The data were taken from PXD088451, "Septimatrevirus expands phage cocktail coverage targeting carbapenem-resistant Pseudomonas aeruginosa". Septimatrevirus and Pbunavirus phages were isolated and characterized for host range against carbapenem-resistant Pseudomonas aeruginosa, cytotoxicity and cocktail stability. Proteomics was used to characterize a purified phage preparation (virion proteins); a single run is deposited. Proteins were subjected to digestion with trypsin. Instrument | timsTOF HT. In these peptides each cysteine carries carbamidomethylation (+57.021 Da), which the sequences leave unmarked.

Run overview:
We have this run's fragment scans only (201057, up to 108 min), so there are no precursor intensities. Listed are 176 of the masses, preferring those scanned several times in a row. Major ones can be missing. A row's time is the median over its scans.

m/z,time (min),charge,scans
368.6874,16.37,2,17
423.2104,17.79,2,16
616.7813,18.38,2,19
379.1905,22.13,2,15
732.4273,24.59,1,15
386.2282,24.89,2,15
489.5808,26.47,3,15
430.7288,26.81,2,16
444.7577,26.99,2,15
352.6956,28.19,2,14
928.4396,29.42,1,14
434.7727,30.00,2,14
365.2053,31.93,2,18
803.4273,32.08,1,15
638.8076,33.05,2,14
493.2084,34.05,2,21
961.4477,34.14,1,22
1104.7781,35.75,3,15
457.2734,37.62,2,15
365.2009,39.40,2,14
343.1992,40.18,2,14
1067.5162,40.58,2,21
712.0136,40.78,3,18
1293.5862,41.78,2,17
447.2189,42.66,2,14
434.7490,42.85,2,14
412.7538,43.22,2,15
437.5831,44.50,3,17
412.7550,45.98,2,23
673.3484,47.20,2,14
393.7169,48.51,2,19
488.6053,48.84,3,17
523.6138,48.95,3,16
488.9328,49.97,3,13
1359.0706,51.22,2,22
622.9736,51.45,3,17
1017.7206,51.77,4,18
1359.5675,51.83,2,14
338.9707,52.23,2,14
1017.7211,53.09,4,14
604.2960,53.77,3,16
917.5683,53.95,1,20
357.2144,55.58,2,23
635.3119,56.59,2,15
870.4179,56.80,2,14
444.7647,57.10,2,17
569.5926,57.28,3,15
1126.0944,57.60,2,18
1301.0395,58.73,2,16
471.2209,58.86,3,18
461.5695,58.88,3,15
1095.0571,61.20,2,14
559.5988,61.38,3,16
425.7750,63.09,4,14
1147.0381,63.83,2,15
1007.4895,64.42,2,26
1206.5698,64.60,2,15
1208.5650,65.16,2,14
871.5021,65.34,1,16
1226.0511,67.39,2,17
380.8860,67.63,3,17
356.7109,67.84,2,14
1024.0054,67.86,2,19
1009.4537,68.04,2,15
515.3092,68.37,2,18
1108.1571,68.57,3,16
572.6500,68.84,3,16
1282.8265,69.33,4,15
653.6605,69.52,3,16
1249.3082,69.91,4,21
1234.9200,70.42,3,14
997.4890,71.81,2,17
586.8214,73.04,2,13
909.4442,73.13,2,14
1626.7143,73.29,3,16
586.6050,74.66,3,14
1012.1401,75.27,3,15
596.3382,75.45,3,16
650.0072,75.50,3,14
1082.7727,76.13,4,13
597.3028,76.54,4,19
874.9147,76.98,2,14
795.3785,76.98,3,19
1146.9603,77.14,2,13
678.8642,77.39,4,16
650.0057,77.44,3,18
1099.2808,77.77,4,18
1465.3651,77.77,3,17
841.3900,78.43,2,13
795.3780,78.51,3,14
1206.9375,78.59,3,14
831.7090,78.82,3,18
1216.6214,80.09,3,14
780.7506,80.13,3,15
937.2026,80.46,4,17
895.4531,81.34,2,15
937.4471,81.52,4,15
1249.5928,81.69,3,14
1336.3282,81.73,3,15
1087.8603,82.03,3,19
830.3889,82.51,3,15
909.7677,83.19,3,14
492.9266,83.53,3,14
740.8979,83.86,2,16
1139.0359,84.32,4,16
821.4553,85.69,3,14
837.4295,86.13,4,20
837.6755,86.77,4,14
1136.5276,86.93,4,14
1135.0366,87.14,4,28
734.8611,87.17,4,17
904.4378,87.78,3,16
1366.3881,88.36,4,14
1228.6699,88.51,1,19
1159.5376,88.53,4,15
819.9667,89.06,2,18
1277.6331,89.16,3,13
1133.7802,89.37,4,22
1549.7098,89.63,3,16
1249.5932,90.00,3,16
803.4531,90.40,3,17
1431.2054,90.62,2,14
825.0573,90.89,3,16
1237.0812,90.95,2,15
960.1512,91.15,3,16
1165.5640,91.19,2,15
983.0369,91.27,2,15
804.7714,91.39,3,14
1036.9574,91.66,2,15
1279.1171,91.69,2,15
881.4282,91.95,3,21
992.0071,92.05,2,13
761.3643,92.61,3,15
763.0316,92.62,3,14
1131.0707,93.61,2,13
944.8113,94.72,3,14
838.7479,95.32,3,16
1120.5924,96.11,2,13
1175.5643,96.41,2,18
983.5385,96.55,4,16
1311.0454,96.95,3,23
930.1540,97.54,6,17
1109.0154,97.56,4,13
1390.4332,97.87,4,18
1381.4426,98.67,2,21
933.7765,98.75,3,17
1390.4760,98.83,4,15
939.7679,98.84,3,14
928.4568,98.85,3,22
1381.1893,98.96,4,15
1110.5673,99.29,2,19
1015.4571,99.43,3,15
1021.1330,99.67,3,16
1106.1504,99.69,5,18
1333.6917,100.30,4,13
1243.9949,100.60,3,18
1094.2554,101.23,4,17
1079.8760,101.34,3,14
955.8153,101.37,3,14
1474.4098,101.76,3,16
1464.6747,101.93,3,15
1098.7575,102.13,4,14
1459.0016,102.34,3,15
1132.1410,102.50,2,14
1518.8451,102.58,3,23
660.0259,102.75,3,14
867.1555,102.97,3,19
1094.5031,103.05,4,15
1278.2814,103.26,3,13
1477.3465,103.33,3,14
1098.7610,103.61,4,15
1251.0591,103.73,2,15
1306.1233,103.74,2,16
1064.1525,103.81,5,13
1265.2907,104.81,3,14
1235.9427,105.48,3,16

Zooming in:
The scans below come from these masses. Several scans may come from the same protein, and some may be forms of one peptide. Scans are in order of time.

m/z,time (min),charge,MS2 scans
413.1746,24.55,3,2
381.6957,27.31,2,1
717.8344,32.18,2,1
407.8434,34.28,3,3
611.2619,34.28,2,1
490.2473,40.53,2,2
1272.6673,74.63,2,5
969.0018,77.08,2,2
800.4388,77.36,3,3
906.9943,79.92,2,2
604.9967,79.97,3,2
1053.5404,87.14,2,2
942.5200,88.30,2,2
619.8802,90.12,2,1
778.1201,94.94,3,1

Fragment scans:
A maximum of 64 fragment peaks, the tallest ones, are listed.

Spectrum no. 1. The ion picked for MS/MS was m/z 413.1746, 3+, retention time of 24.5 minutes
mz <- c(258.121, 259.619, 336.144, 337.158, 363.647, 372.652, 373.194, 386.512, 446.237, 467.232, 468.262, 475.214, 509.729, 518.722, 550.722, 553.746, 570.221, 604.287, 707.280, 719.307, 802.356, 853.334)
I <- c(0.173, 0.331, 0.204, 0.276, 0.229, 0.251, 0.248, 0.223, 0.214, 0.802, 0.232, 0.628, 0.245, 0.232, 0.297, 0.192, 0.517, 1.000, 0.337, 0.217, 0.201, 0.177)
Peptide: HSFM(ox)DHYER
Estimated confidence: 98%
Lower-ranked matches: none
Assignments: y3 = 467.23; y4 = 604.29; y5 = 719.31; y8 2+ = 550.72

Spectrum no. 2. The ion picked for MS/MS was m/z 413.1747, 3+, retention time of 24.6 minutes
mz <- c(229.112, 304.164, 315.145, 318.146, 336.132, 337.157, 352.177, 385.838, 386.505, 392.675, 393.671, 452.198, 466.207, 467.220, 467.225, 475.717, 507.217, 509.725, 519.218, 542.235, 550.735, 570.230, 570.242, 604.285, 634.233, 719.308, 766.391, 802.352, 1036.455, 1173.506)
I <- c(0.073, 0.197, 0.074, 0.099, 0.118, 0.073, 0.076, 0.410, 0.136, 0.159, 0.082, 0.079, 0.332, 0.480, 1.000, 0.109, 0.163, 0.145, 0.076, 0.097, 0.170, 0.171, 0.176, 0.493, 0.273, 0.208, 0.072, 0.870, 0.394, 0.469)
Same precursor as scan 1 and at about the same time. Recurring here: that scan's y3, y4, y5 and y8 2+.
Peptide: HSFM(ox)DHYER
Estimated confidence: 99%
Lower-ranked matches: none
Assignments: y2 = 304.16; y3 = 467.23; y4 = 604.29; y5 = 719.31; y7 2+ = 507.22; y8 2+ = 550.74; b5 = 634.23; y6-CH4SO = 802.35; y8-CH4SO = 1036.46; b5-CH4SO = 570.23

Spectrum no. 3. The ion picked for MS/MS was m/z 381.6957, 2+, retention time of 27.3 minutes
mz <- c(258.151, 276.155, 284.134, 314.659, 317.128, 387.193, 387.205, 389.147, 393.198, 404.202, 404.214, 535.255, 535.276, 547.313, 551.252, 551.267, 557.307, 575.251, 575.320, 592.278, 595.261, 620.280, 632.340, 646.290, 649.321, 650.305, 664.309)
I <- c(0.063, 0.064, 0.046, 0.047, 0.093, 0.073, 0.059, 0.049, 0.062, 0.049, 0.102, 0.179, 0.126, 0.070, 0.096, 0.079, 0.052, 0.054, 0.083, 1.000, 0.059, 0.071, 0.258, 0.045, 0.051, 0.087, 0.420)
Peptide: GLGMQEK
Estimated confidence: 85%
Lower-ranked matches: none
Assignments: y2 = 276.16; y3 = 404.21; y4 = 535.26; y5 = 592.28; y3-NH3 = 387.19; y5-NH3 = 575.25; int GMQ = 317.13; int MQE = 389.15

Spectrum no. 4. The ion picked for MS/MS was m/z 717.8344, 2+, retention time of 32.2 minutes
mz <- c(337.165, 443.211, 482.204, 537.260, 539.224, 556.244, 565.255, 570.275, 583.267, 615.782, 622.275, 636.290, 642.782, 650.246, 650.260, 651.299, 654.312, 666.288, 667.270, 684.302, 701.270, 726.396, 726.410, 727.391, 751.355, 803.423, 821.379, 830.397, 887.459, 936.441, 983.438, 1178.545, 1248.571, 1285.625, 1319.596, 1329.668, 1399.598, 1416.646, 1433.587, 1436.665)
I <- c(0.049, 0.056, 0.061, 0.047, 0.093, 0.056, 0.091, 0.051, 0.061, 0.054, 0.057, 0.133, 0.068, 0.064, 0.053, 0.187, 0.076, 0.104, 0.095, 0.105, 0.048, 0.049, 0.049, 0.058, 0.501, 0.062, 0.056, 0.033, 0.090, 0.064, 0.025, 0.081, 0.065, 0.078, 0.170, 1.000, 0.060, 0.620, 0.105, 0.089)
Peptide: QQNQGQPAMAGHAP
Estimated confidence: 99%
Lower-ranked matches: none
Assignments: y6 = 583.27; y7 = 654.31; y8 = 751.36; y10 = 936.44; y12 = 1178.55; b5 = 556.24; b6 = 684.30; b9 = 983.44; b12 = 1248.57; b13 = 1319.60; b4-NH3 = 482.20; b5-NH3 = 539.22; b6-H2O = 666.29; b6-NH3 = 667.27; b12-H2O 2+ = 615.78; b13-H2O 2+ = 651.30; int AGHA = 337.17; int PAMAGH = 565.26

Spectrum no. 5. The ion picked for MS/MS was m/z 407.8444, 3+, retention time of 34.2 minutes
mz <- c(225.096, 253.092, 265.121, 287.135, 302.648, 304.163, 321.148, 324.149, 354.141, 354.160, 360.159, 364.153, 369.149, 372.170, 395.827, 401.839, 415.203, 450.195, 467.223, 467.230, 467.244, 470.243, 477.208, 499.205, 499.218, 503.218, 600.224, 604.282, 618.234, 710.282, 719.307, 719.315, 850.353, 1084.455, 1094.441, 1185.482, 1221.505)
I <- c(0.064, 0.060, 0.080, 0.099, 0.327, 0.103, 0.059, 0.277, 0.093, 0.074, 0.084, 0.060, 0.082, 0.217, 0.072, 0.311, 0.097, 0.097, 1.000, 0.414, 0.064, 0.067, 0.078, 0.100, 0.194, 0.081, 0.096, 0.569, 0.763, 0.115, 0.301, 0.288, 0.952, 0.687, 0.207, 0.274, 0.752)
Compared with scan 1, the neutral mass is about 15.99 Da lighter. Recurring here: scan 1's y3, y4 and y5.
Peptide: HSFMDHYER
Estimated confidence: 99%
Lower-ranked matches: none
Assignments: y2 = 304.16; y3 = 467.22; y4 = 604.28; y4 2+ = 302.65; y5 = 719.31; y5 2+ = 360.16; y6 = 850.35; y7 2+ = 499.22; y8 = 1084.46; b2 = 225.10; b3 = 372.17; b5 = 618.23; y2-NH3 = 287.14; y3-NH3 = 450.20; b3-H2O = 354.16; b5-H2O = 600.22; b6-H2O 2+ = 369.15; parent-H2O 3+ = 401.84; parent = 1221.51; int DH = 253.09

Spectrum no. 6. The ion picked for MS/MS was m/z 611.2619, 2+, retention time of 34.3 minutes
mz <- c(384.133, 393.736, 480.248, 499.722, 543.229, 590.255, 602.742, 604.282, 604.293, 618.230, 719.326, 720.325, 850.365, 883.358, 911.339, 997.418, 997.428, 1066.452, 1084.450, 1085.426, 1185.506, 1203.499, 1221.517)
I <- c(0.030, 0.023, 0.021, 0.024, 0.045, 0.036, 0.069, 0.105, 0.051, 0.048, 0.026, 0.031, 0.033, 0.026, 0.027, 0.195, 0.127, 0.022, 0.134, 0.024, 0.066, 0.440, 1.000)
The same neutral mass as scan 5, at another charge and at about the same time. Shared peaks include scan 5's b5, y4 and y8.
Peptide: HSFMDHYER
Estimated confidence: 99%
Lower-ranked matches: none
Assignments: y4 = 604.28; y7 = 997.42; y8 = 1084.45; b5 = 618.23; y8-H2O = 1066.45; parent-NH3 2+ = 602.74; parent = 1221.52; int MDH = 384.13

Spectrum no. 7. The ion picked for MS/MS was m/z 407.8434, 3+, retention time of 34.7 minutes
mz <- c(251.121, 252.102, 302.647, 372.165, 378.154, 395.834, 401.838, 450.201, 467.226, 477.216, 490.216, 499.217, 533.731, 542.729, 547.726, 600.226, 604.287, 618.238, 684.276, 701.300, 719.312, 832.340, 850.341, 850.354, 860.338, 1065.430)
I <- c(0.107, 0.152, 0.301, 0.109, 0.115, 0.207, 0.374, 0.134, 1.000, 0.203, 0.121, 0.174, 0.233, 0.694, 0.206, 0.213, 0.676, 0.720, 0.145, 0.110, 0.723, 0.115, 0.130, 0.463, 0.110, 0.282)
The same precursor as scan 5 and at about the same time. Shared peaks include scan 5's b3, b5, y3, y4, y4 2+, y5, y6 and y7 2+.
Peptide: HSFMDHYER
Estimated confidence: 99%
Lower-ranked matches: none
Assignments: y3 = 467.23; y4 = 604.29; y4 2+ = 302.65; y5 = 719.31; y6 = 850.35; y7 2+ = 499.22; y8 2+ = 542.73; b3 = 372.17; b5 = 618.24; b6 2+ = 378.15; y3-NH3 = 450.20; y5-H2O = 701.30; y6-H2O = 832.34; y7-H2O 2+ = 490.22; y8-H2O 2+ = 533.73; b5-H2O = 600.23; parent-H2O 3+ = 401.84

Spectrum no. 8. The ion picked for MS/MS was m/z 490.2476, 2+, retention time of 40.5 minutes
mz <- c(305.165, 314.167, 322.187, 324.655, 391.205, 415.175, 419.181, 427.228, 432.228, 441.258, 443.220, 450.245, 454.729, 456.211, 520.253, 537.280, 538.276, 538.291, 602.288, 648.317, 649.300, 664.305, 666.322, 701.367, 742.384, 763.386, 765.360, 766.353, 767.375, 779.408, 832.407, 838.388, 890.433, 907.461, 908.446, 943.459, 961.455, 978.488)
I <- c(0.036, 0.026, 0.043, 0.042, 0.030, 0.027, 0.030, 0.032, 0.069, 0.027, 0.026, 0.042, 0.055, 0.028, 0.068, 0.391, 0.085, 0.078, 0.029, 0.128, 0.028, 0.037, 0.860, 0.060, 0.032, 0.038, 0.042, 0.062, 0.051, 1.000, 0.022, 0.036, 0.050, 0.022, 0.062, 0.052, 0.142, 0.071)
Peptide: AELESQFR
Estimated confidence: 99%
Lower-ranked matches: none
Assignments: y2 = 322.19; y3 = 450.25; y4 = 537.28; y5 = 666.32; y6 = 779.41; y7 = 908.45; y7 2+ = 454.73; b3 = 314.17; b4 = 443.22; y2-NH3 = 305.17; y4-NH3 = 520.25; y5-H2O = 648.32; y5-NH3 = 649.30; y5-H2O 2+ = 324.66; y7-H2O = 890.43

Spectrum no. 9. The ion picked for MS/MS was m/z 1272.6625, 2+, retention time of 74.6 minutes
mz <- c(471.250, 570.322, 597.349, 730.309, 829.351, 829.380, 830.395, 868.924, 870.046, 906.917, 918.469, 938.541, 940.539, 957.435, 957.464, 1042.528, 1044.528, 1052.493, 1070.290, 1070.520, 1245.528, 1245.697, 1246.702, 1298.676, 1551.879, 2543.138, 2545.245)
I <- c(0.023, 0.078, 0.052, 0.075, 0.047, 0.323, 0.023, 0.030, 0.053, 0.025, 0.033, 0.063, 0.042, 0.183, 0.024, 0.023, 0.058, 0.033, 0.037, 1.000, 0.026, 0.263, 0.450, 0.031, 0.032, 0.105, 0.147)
Peptide: no peptide assigned

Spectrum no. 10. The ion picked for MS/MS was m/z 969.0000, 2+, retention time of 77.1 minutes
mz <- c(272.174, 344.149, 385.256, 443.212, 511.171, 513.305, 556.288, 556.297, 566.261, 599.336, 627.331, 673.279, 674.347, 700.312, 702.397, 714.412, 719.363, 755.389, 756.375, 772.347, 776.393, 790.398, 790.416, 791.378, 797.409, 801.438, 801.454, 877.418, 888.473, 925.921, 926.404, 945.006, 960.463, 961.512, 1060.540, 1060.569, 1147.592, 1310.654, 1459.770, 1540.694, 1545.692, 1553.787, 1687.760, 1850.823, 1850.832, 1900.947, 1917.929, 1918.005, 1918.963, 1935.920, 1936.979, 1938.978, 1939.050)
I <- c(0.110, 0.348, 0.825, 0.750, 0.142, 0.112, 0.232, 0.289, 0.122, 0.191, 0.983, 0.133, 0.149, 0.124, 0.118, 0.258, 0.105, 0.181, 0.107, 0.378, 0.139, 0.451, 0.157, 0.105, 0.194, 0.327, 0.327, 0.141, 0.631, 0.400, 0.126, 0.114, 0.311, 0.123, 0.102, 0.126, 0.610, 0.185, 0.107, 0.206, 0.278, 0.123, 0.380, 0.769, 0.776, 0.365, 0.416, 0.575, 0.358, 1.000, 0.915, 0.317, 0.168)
Peptide: DDLVLAYSTASSETVLPR
Estimated confidence: 99%
Lower-ranked matches: none
Assignments: y2 = 272.17; y3 = 385.26; y6 = 714.41; y7 = 801.45; y8 = 888.47; y10 = 1060.57; y11 = 1147.59; y12 = 1310.65; b3 = 344.15; b4 = 443.21; b5 = 556.30; b6 = 627.33; b7 = 790.40; b8 = 877.42; b9-H2O = 960.46; a6 = 599.34; parent = 1936.98

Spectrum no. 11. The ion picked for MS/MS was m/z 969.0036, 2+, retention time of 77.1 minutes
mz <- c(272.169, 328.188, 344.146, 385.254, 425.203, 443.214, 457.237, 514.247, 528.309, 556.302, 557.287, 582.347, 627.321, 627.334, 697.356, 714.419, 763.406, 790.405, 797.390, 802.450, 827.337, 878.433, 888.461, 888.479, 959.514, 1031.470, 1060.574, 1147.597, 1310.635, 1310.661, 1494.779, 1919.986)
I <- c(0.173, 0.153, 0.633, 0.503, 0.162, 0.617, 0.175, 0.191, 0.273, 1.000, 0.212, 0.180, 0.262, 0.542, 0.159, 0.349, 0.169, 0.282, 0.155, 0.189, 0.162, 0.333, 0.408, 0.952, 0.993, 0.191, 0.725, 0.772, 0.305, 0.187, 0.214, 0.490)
The same precursor as scan 10 and at about the same time. Shared peaks include scan 10's b7, y2, y3, y6, y8, y10, y11 and y12.
Peptide: DDLVLAYSTASSETVLPR
Estimated confidence: 99%
Lower-ranked matches: none
Assignments: y2 = 272.17; y3 = 385.25; y6 = 714.42; y8 = 888.48; y9 = 959.51; y10 = 1060.57; y11 = 1147.60; y12 = 1310.66; y14 = 1494.78; b3 = 344.15; b4 = 443.21; b5 = 556.30; b6 = 627.33; b7 = 790.41; b4-H2O = 425.20; int DLV = 328.19

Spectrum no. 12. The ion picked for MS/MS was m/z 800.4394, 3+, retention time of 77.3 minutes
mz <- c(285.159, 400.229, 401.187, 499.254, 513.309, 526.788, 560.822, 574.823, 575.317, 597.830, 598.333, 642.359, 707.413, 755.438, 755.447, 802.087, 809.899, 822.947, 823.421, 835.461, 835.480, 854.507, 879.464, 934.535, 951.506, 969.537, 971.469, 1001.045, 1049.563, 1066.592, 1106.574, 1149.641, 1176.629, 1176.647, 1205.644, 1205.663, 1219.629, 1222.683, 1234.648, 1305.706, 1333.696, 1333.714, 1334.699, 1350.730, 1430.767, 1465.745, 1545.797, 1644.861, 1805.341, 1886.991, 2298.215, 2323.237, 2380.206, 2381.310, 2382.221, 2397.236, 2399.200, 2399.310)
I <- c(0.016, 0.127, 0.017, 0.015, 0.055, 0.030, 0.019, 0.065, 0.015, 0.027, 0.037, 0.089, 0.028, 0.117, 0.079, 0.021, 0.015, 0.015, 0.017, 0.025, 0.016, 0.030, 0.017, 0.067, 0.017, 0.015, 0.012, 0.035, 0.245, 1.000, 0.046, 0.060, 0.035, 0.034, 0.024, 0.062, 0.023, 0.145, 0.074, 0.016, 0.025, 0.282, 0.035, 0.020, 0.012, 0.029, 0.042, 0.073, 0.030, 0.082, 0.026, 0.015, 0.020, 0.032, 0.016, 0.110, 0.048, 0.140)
Peptide: LLEHTLQVDVGQPDVLELPQR
Estimated confidence: 99%
Lower-ranked matches: none
Assignments: y3 = 400.23; y4 = 513.31; y5 = 642.36; y6 = 755.44; y7 = 854.51; y8 = 969.54; y9 = 1066.59; y10 2+ = 597.83; y12 = 1350.73; y13 = 1465.75; b6 = 707.41; b7 = 835.46; b8 = 934.54; b9 = 1049.56; b10 2+ = 574.82; b11 = 1205.64; b12 = 1333.71; b13 = 1430.77; b14 = 1545.80; b15 = 1644.86; b15 2+ = 822.95; b16 2+ = 879.46; b17 = 1886.99; y10-H2O = 1176.63; y11-NH3 = 1234.65; parent = 2399.31; y10 2+ isotope = 598.33

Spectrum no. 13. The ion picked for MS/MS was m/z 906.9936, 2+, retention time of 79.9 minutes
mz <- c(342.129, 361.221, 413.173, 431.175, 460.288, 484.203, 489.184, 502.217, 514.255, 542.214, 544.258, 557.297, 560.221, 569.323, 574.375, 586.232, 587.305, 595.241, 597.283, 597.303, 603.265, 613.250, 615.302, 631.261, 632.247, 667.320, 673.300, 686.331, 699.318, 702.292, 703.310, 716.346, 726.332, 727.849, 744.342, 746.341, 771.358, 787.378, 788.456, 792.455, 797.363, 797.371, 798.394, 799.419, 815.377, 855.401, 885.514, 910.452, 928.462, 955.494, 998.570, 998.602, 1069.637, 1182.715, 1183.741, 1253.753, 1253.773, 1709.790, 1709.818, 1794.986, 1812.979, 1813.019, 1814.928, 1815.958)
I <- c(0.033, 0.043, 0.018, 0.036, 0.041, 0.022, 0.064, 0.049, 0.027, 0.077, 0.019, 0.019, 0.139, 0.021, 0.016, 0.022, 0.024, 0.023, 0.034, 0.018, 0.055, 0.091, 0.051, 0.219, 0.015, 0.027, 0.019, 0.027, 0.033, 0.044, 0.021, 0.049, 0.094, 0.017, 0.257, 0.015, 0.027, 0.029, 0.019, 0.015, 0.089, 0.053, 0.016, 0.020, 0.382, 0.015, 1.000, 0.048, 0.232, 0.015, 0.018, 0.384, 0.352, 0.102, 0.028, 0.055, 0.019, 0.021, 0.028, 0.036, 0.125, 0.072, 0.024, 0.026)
Peptide: ETEEAALALPSQLVSVR
Estimated confidence: 99%
Lower-ranked matches: none
Assignments: y3 = 361.22; y4 = 460.29; y7 = 788.46; y8 = 885.51; y9 = 998.60; y10 = 1069.64; y11 = 1182.72; y12 = 1253.75; b4 = 489.18; b5 = 560.22; b6 = 631.26; b7 = 744.34; b8 = 815.38; b9 = 928.46; b3-H2O = 342.13; b5-H2O = 542.21; b6-H2O = 613.25; b7-H2O = 726.33; b8-H2O = 797.37; b9-H2O = 910.45; a6 = 603.27; a7 = 716.35; a8 = 787.38; parent = 1812.98; int TEEA = 431.18

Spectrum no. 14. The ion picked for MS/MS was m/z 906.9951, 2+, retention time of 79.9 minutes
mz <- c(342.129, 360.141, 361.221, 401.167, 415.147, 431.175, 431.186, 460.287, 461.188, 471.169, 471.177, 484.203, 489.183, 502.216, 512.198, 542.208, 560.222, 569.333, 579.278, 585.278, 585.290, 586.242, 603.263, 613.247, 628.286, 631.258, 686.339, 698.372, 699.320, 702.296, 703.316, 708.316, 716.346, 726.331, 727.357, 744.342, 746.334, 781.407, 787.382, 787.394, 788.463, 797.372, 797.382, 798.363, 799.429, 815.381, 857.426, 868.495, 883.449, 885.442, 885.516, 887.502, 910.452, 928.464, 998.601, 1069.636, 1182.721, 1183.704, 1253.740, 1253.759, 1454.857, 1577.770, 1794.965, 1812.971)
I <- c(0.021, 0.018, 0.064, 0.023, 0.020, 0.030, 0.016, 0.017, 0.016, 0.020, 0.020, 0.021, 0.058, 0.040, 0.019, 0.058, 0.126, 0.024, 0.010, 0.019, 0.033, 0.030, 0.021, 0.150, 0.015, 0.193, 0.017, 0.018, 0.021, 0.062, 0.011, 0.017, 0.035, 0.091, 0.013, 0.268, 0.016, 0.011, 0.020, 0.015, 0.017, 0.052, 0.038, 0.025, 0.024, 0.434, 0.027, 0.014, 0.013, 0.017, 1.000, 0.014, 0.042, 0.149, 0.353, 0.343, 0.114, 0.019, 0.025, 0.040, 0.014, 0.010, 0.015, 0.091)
Same precursor as scan 13 and at about the same time. The peaks in common include that scan's y3, y4, y7, y8, y9, y10, y11 and y12.
Peptide: ETEEAALALPSQLVSVR
Estimated confidence: 99%
Lower-ranked matches: none
Assignments: y3 = 361.22; y4 = 460.29; y7 = 788.46; y8 = 885.52; y9 = 998.60; y10 = 1069.64; y11 = 1182.72; y12 = 1253.76; b3 = 360.14; b4 = 489.18; b5 = 560.22; b6 = 631.26; b7 = 744.34; b8 = 815.38; b9 = 928.46; y8-NH3 = 868.50; b3-H2O = 342.13; b4-H2O = 471.17; b5-H2O = 542.21; b6-H2O = 613.25; b7-H2O = 726.33; b8-H2O = 797.37; b9-H2O = 910.45; a4 = 461.19; a6 = 603.26; a7 = 716.35; a8 = 787.38; parent = 1812.97; int EEAA = 401.17; int TEEA = 431.18

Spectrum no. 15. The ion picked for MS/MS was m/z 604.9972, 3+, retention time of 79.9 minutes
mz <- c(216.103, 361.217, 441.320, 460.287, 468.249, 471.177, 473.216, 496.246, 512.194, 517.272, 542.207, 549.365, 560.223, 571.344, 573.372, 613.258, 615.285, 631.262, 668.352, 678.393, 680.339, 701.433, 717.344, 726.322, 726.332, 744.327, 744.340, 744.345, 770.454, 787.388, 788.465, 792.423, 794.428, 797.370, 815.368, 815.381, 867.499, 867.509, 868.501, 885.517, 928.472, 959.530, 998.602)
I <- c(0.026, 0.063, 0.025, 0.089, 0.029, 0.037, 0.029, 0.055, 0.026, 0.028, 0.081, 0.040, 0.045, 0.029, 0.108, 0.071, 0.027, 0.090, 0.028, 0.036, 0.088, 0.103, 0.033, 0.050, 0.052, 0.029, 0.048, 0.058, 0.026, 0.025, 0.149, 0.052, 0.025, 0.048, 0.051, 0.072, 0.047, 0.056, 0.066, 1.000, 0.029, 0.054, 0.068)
The same neutral mass as scan 13, in a different charge state and at about the same time. The peaks in common include scan 13's b7, b8, b9, y3, y4, y7, y8 and y9.
Peptide: ETEEAALALPSQLVSVR
Estimated confidence: 99%
Lower-ranked matches: none
Assignments: y3 = 361.22; y4 = 460.29; y5 = 573.37; y6 = 701.43; y7 = 788.47; y8 = 885.52; y9 = 998.60; b5 = 560.22; b6 = 631.26; b7 = 744.34; b8 = 815.38; b9 = 928.47; y7-H2O = 770.45; y8-H2O = 867.51; y8-NH3 = 868.50; b4-H2O = 471.18; b5-H2O = 542.21; b6-H2O = 613.26; b7-H2O = 726.33; b8-H2O = 797.37; a8 = 787.39

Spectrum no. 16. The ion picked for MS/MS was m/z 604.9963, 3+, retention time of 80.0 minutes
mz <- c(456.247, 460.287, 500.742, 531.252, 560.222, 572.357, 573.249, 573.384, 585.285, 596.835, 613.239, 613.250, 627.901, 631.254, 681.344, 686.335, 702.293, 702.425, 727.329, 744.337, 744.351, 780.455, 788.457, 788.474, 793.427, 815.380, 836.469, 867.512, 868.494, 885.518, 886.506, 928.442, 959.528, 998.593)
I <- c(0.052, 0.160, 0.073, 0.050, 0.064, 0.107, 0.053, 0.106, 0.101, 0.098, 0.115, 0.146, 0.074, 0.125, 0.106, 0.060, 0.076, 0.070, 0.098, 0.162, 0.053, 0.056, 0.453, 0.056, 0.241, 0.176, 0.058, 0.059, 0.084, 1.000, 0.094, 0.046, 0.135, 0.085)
The same precursor as scan 15 and at about the same time. Shared peaks include that scan's b5, b6, b7, b8, y4, y7, y8 and y9.
Peptide: ETEEAALALPSQLVSVR
Estimated confidence: 90%
Lower-ranked matches: none
Assignments: y4 = 460.29; y7 = 788.46; y8 = 885.52; y9 = 998.59; b5 = 560.22; b6 = 631.25; b7 = 744.34; b8 = 815.38; y8-H2O = 867.51; y8-NH3 = 868.49; b6-H2O = 613.25

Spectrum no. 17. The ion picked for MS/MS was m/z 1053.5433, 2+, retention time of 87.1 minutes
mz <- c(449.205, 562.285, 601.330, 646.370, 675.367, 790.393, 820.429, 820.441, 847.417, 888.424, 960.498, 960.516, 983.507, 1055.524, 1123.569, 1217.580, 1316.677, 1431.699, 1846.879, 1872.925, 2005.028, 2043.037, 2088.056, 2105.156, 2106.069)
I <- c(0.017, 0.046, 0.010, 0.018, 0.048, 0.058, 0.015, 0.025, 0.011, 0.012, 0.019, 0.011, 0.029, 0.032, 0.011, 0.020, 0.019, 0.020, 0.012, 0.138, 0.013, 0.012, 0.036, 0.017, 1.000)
Peptide: TPSYLIDGLYYSSSDLALK
Estimated confidence: 99%
Lower-ranked matches: none
Assignments: y6 = 646.37; y8 = 820.44; y9 = 983.51; y12 = 1316.68; y13 = 1431.70; y18 = 2005.03; b4 = 449.21; b5 = 562.29; b6 = 675.37; b7 = 790.39; b8 = 847.42; b9 = 960.50; b10 = 1123.57; b17 = 1846.88; y15-H2O 2+ = 820.43; parent = 2106.07

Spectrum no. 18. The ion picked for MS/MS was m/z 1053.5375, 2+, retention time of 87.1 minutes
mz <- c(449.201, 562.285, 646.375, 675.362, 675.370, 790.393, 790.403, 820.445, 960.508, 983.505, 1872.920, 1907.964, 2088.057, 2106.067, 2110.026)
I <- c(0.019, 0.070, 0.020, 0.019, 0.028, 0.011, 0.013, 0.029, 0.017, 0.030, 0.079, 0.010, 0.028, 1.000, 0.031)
The same precursor as scan 17 and at about the same time. Recurring here: that scan's b4, b5, b6, b7, b9, y6, y8 and y9.
Peptide: TPSYLIDGLYYSSSDLALK
Estimated confidence: 99%
Lower-ranked matches: none
Assignments: y6 = 646.38; y8 = 820.45; y9 = 983.51; y17 = 1907.96; b4 = 449.20; b5 = 562.29; b6 = 675.37; b7 = 790.40; b9 = 960.51; parent = 2106.07

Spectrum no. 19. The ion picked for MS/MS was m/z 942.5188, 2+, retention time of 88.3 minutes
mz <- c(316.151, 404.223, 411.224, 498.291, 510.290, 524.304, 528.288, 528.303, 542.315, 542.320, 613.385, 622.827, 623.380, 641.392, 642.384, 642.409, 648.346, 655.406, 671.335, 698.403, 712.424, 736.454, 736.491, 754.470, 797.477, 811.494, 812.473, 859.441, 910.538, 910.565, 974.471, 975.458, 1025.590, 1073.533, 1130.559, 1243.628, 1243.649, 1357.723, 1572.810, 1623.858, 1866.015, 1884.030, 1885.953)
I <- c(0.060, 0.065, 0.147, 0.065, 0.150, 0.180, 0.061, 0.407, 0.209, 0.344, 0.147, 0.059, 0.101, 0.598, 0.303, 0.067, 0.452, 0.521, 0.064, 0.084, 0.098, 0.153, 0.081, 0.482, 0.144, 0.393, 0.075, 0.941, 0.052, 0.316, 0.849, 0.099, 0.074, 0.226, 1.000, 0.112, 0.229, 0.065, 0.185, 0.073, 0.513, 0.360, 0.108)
Peptide: VLVSELIGVDPNPFTQR
Estimated confidence: 99%
Lower-ranked matches: none
Assignments: y3 = 404.22; y5 = 648.35; y7 = 859.44; y8 = 974.47; y9 = 1073.53; y10 = 1130.56; y11 = 1243.65; y14 = 1572.81; b5 = 528.30; b6 = 641.39; b7 = 754.47; b8 = 811.49; b9 = 910.57; b10 = 1025.59; b5-H2O = 510.29; b6-H2O = 623.38; b7-H2O = 736.45; parent = 1884.03; int VSE = 316.15

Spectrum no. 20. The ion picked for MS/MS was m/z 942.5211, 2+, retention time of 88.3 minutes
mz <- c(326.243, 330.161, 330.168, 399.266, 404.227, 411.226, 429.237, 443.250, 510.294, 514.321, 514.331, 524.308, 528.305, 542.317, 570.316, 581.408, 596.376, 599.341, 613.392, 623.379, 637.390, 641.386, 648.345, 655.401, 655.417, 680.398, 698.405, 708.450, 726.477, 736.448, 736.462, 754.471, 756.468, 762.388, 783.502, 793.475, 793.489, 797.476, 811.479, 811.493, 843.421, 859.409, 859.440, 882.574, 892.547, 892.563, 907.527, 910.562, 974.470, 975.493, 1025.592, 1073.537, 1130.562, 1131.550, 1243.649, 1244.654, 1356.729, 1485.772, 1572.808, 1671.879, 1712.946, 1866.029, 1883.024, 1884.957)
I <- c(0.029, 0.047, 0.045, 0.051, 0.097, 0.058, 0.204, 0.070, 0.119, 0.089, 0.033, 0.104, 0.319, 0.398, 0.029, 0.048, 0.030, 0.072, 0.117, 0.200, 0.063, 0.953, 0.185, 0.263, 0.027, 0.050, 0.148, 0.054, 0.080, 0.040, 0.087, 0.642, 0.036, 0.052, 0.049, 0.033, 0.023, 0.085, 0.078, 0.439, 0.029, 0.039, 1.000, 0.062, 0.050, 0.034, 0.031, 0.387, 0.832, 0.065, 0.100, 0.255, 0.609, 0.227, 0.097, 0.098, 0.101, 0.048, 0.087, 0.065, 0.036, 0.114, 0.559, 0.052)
Same precursor as scan 19 and at about the same time. The peaks in common include that scan's y3, y5, y7, y8, y9, y10, y11 and y14.
Peptide: VLVSELIGVDPNPFTQR
Estimated confidence: 99%
Lower-ranked matches: none
Assignments: y3 = 404.23; y5 = 648.35; y6 = 762.39; y7 = 859.44; y8 = 974.47; y9 = 1073.54; y10 = 1130.56; y11 = 1243.65; y12 = 1356.73; y13 = 1485.77; y14 = 1572.81; y15 = 1671.88; b4 = 399.27; b5 = 528.31; b6 = 641.39; b7 = 754.47; b8 = 811.49; b9 = 910.56; b10 = 1025.59; b5-H2O = 510.29; b6-H2O = 623.38; b7-H2O = 736.46; b8-H2O = 793.48; b9-H2O = 892.55; a6 = 613.39; a7 = 726.48; a8 = 783.50; int SEL = 330.17; int LVSE = 429.24; int SELI = 443.25; y11 isotope = 1244.65

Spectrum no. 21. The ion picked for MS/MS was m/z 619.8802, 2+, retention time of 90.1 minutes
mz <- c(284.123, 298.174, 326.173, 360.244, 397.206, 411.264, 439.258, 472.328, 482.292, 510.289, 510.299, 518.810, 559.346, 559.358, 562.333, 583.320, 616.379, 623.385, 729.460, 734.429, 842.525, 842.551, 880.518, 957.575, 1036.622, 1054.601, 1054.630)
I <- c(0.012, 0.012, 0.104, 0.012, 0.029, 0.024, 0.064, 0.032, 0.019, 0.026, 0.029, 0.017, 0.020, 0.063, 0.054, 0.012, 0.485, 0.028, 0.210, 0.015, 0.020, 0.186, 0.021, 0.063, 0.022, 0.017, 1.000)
Peptide: LAPDLLGSLLAR
Estimated confidence: 99%
Lower-ranked matches: none
Assignments: y4 = 472.33; y5 = 559.36; y6 = 616.38; y7 = 729.46; y8 = 842.55; y9 = 957.58; y10 = 1054.63; b4 = 397.21; b5 = 510.29; b6 = 623.39; b9 = 880.52; y10-H2O = 1036.62; y10-H2O 2+ = 518.81; int APD = 284.12; int PDL = 326.17; int PDLL = 439.26

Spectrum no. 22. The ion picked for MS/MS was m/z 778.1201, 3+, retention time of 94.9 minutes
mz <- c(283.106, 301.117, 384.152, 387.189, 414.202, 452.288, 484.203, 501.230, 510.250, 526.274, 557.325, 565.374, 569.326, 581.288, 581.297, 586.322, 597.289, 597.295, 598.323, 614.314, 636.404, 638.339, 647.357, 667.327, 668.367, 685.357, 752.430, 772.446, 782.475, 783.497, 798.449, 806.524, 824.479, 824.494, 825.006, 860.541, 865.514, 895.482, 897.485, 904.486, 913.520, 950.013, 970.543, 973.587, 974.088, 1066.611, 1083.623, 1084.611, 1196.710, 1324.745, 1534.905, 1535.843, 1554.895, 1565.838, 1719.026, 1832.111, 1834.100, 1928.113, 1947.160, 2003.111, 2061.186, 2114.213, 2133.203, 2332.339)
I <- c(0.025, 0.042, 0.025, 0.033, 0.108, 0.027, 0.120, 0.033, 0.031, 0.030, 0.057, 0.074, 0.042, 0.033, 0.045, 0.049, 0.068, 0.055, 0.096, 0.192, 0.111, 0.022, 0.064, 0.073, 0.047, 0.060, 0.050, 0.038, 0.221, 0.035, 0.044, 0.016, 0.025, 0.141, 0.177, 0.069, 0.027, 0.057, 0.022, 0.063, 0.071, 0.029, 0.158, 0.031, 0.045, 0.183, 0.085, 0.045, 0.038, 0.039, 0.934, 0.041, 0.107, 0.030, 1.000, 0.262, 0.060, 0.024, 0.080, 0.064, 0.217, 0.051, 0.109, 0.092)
Peptide: TVADNIALPLQILGMPKPEIAK
Estimated confidence: 99%
Lower-ranked matches: none
Assignments: y5 = 557.33; y7 = 782.48; y8 = 913.52; y9 = 970.54; y10 = 1083.62; y11 = 1196.71; y14 = 1534.91; y15 2+ = 824.49; y16 = 1719.03; y17 = 1832.11; y18 2+ = 973.59; y19 = 2061.19; y20 2+ = 1066.61; b4 = 387.19; b5 = 501.23; b6 = 614.31; b7 = 685.36; b8 = 798.45; b9 = 895.48; y20-H2O = 2114.21; b5-NH3 = 484.20; b6-NH3 = 597.29; b21-H2O 2+ = 1084.61; a6 = 586.32; parent-NH3 3+ = 772.45; parent = 2332.34; int ADN = 301.12; int LPLQ = 452.29; int PLQIL = 565.37; y18 2+ isotope = 974.09

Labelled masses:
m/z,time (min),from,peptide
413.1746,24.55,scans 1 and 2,HSFM(ox)DHYER
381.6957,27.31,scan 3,GLGMQEK
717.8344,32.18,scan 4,QQNQGQPAMAGHAP
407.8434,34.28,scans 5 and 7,HSFMDHYER
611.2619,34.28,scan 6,HSFMDHYER
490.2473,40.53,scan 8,AELESQFR
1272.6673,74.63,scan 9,unknown
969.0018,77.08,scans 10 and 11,DDLVLAYSTASSETVLPR
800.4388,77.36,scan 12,LLEHTLQVDVGQPDVLELPQR
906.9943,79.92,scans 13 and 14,ETEEAALALPSQLVSVR
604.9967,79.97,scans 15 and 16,ETEEAALALPSQLVSVR
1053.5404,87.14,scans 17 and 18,TPSYLIDGLYYSSSDLALK
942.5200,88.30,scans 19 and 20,VLVSELIGVDPNPFTQR
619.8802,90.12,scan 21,LAPDLLGSLLAR
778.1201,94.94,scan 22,TVADNIALPLQILGMPKPEIAK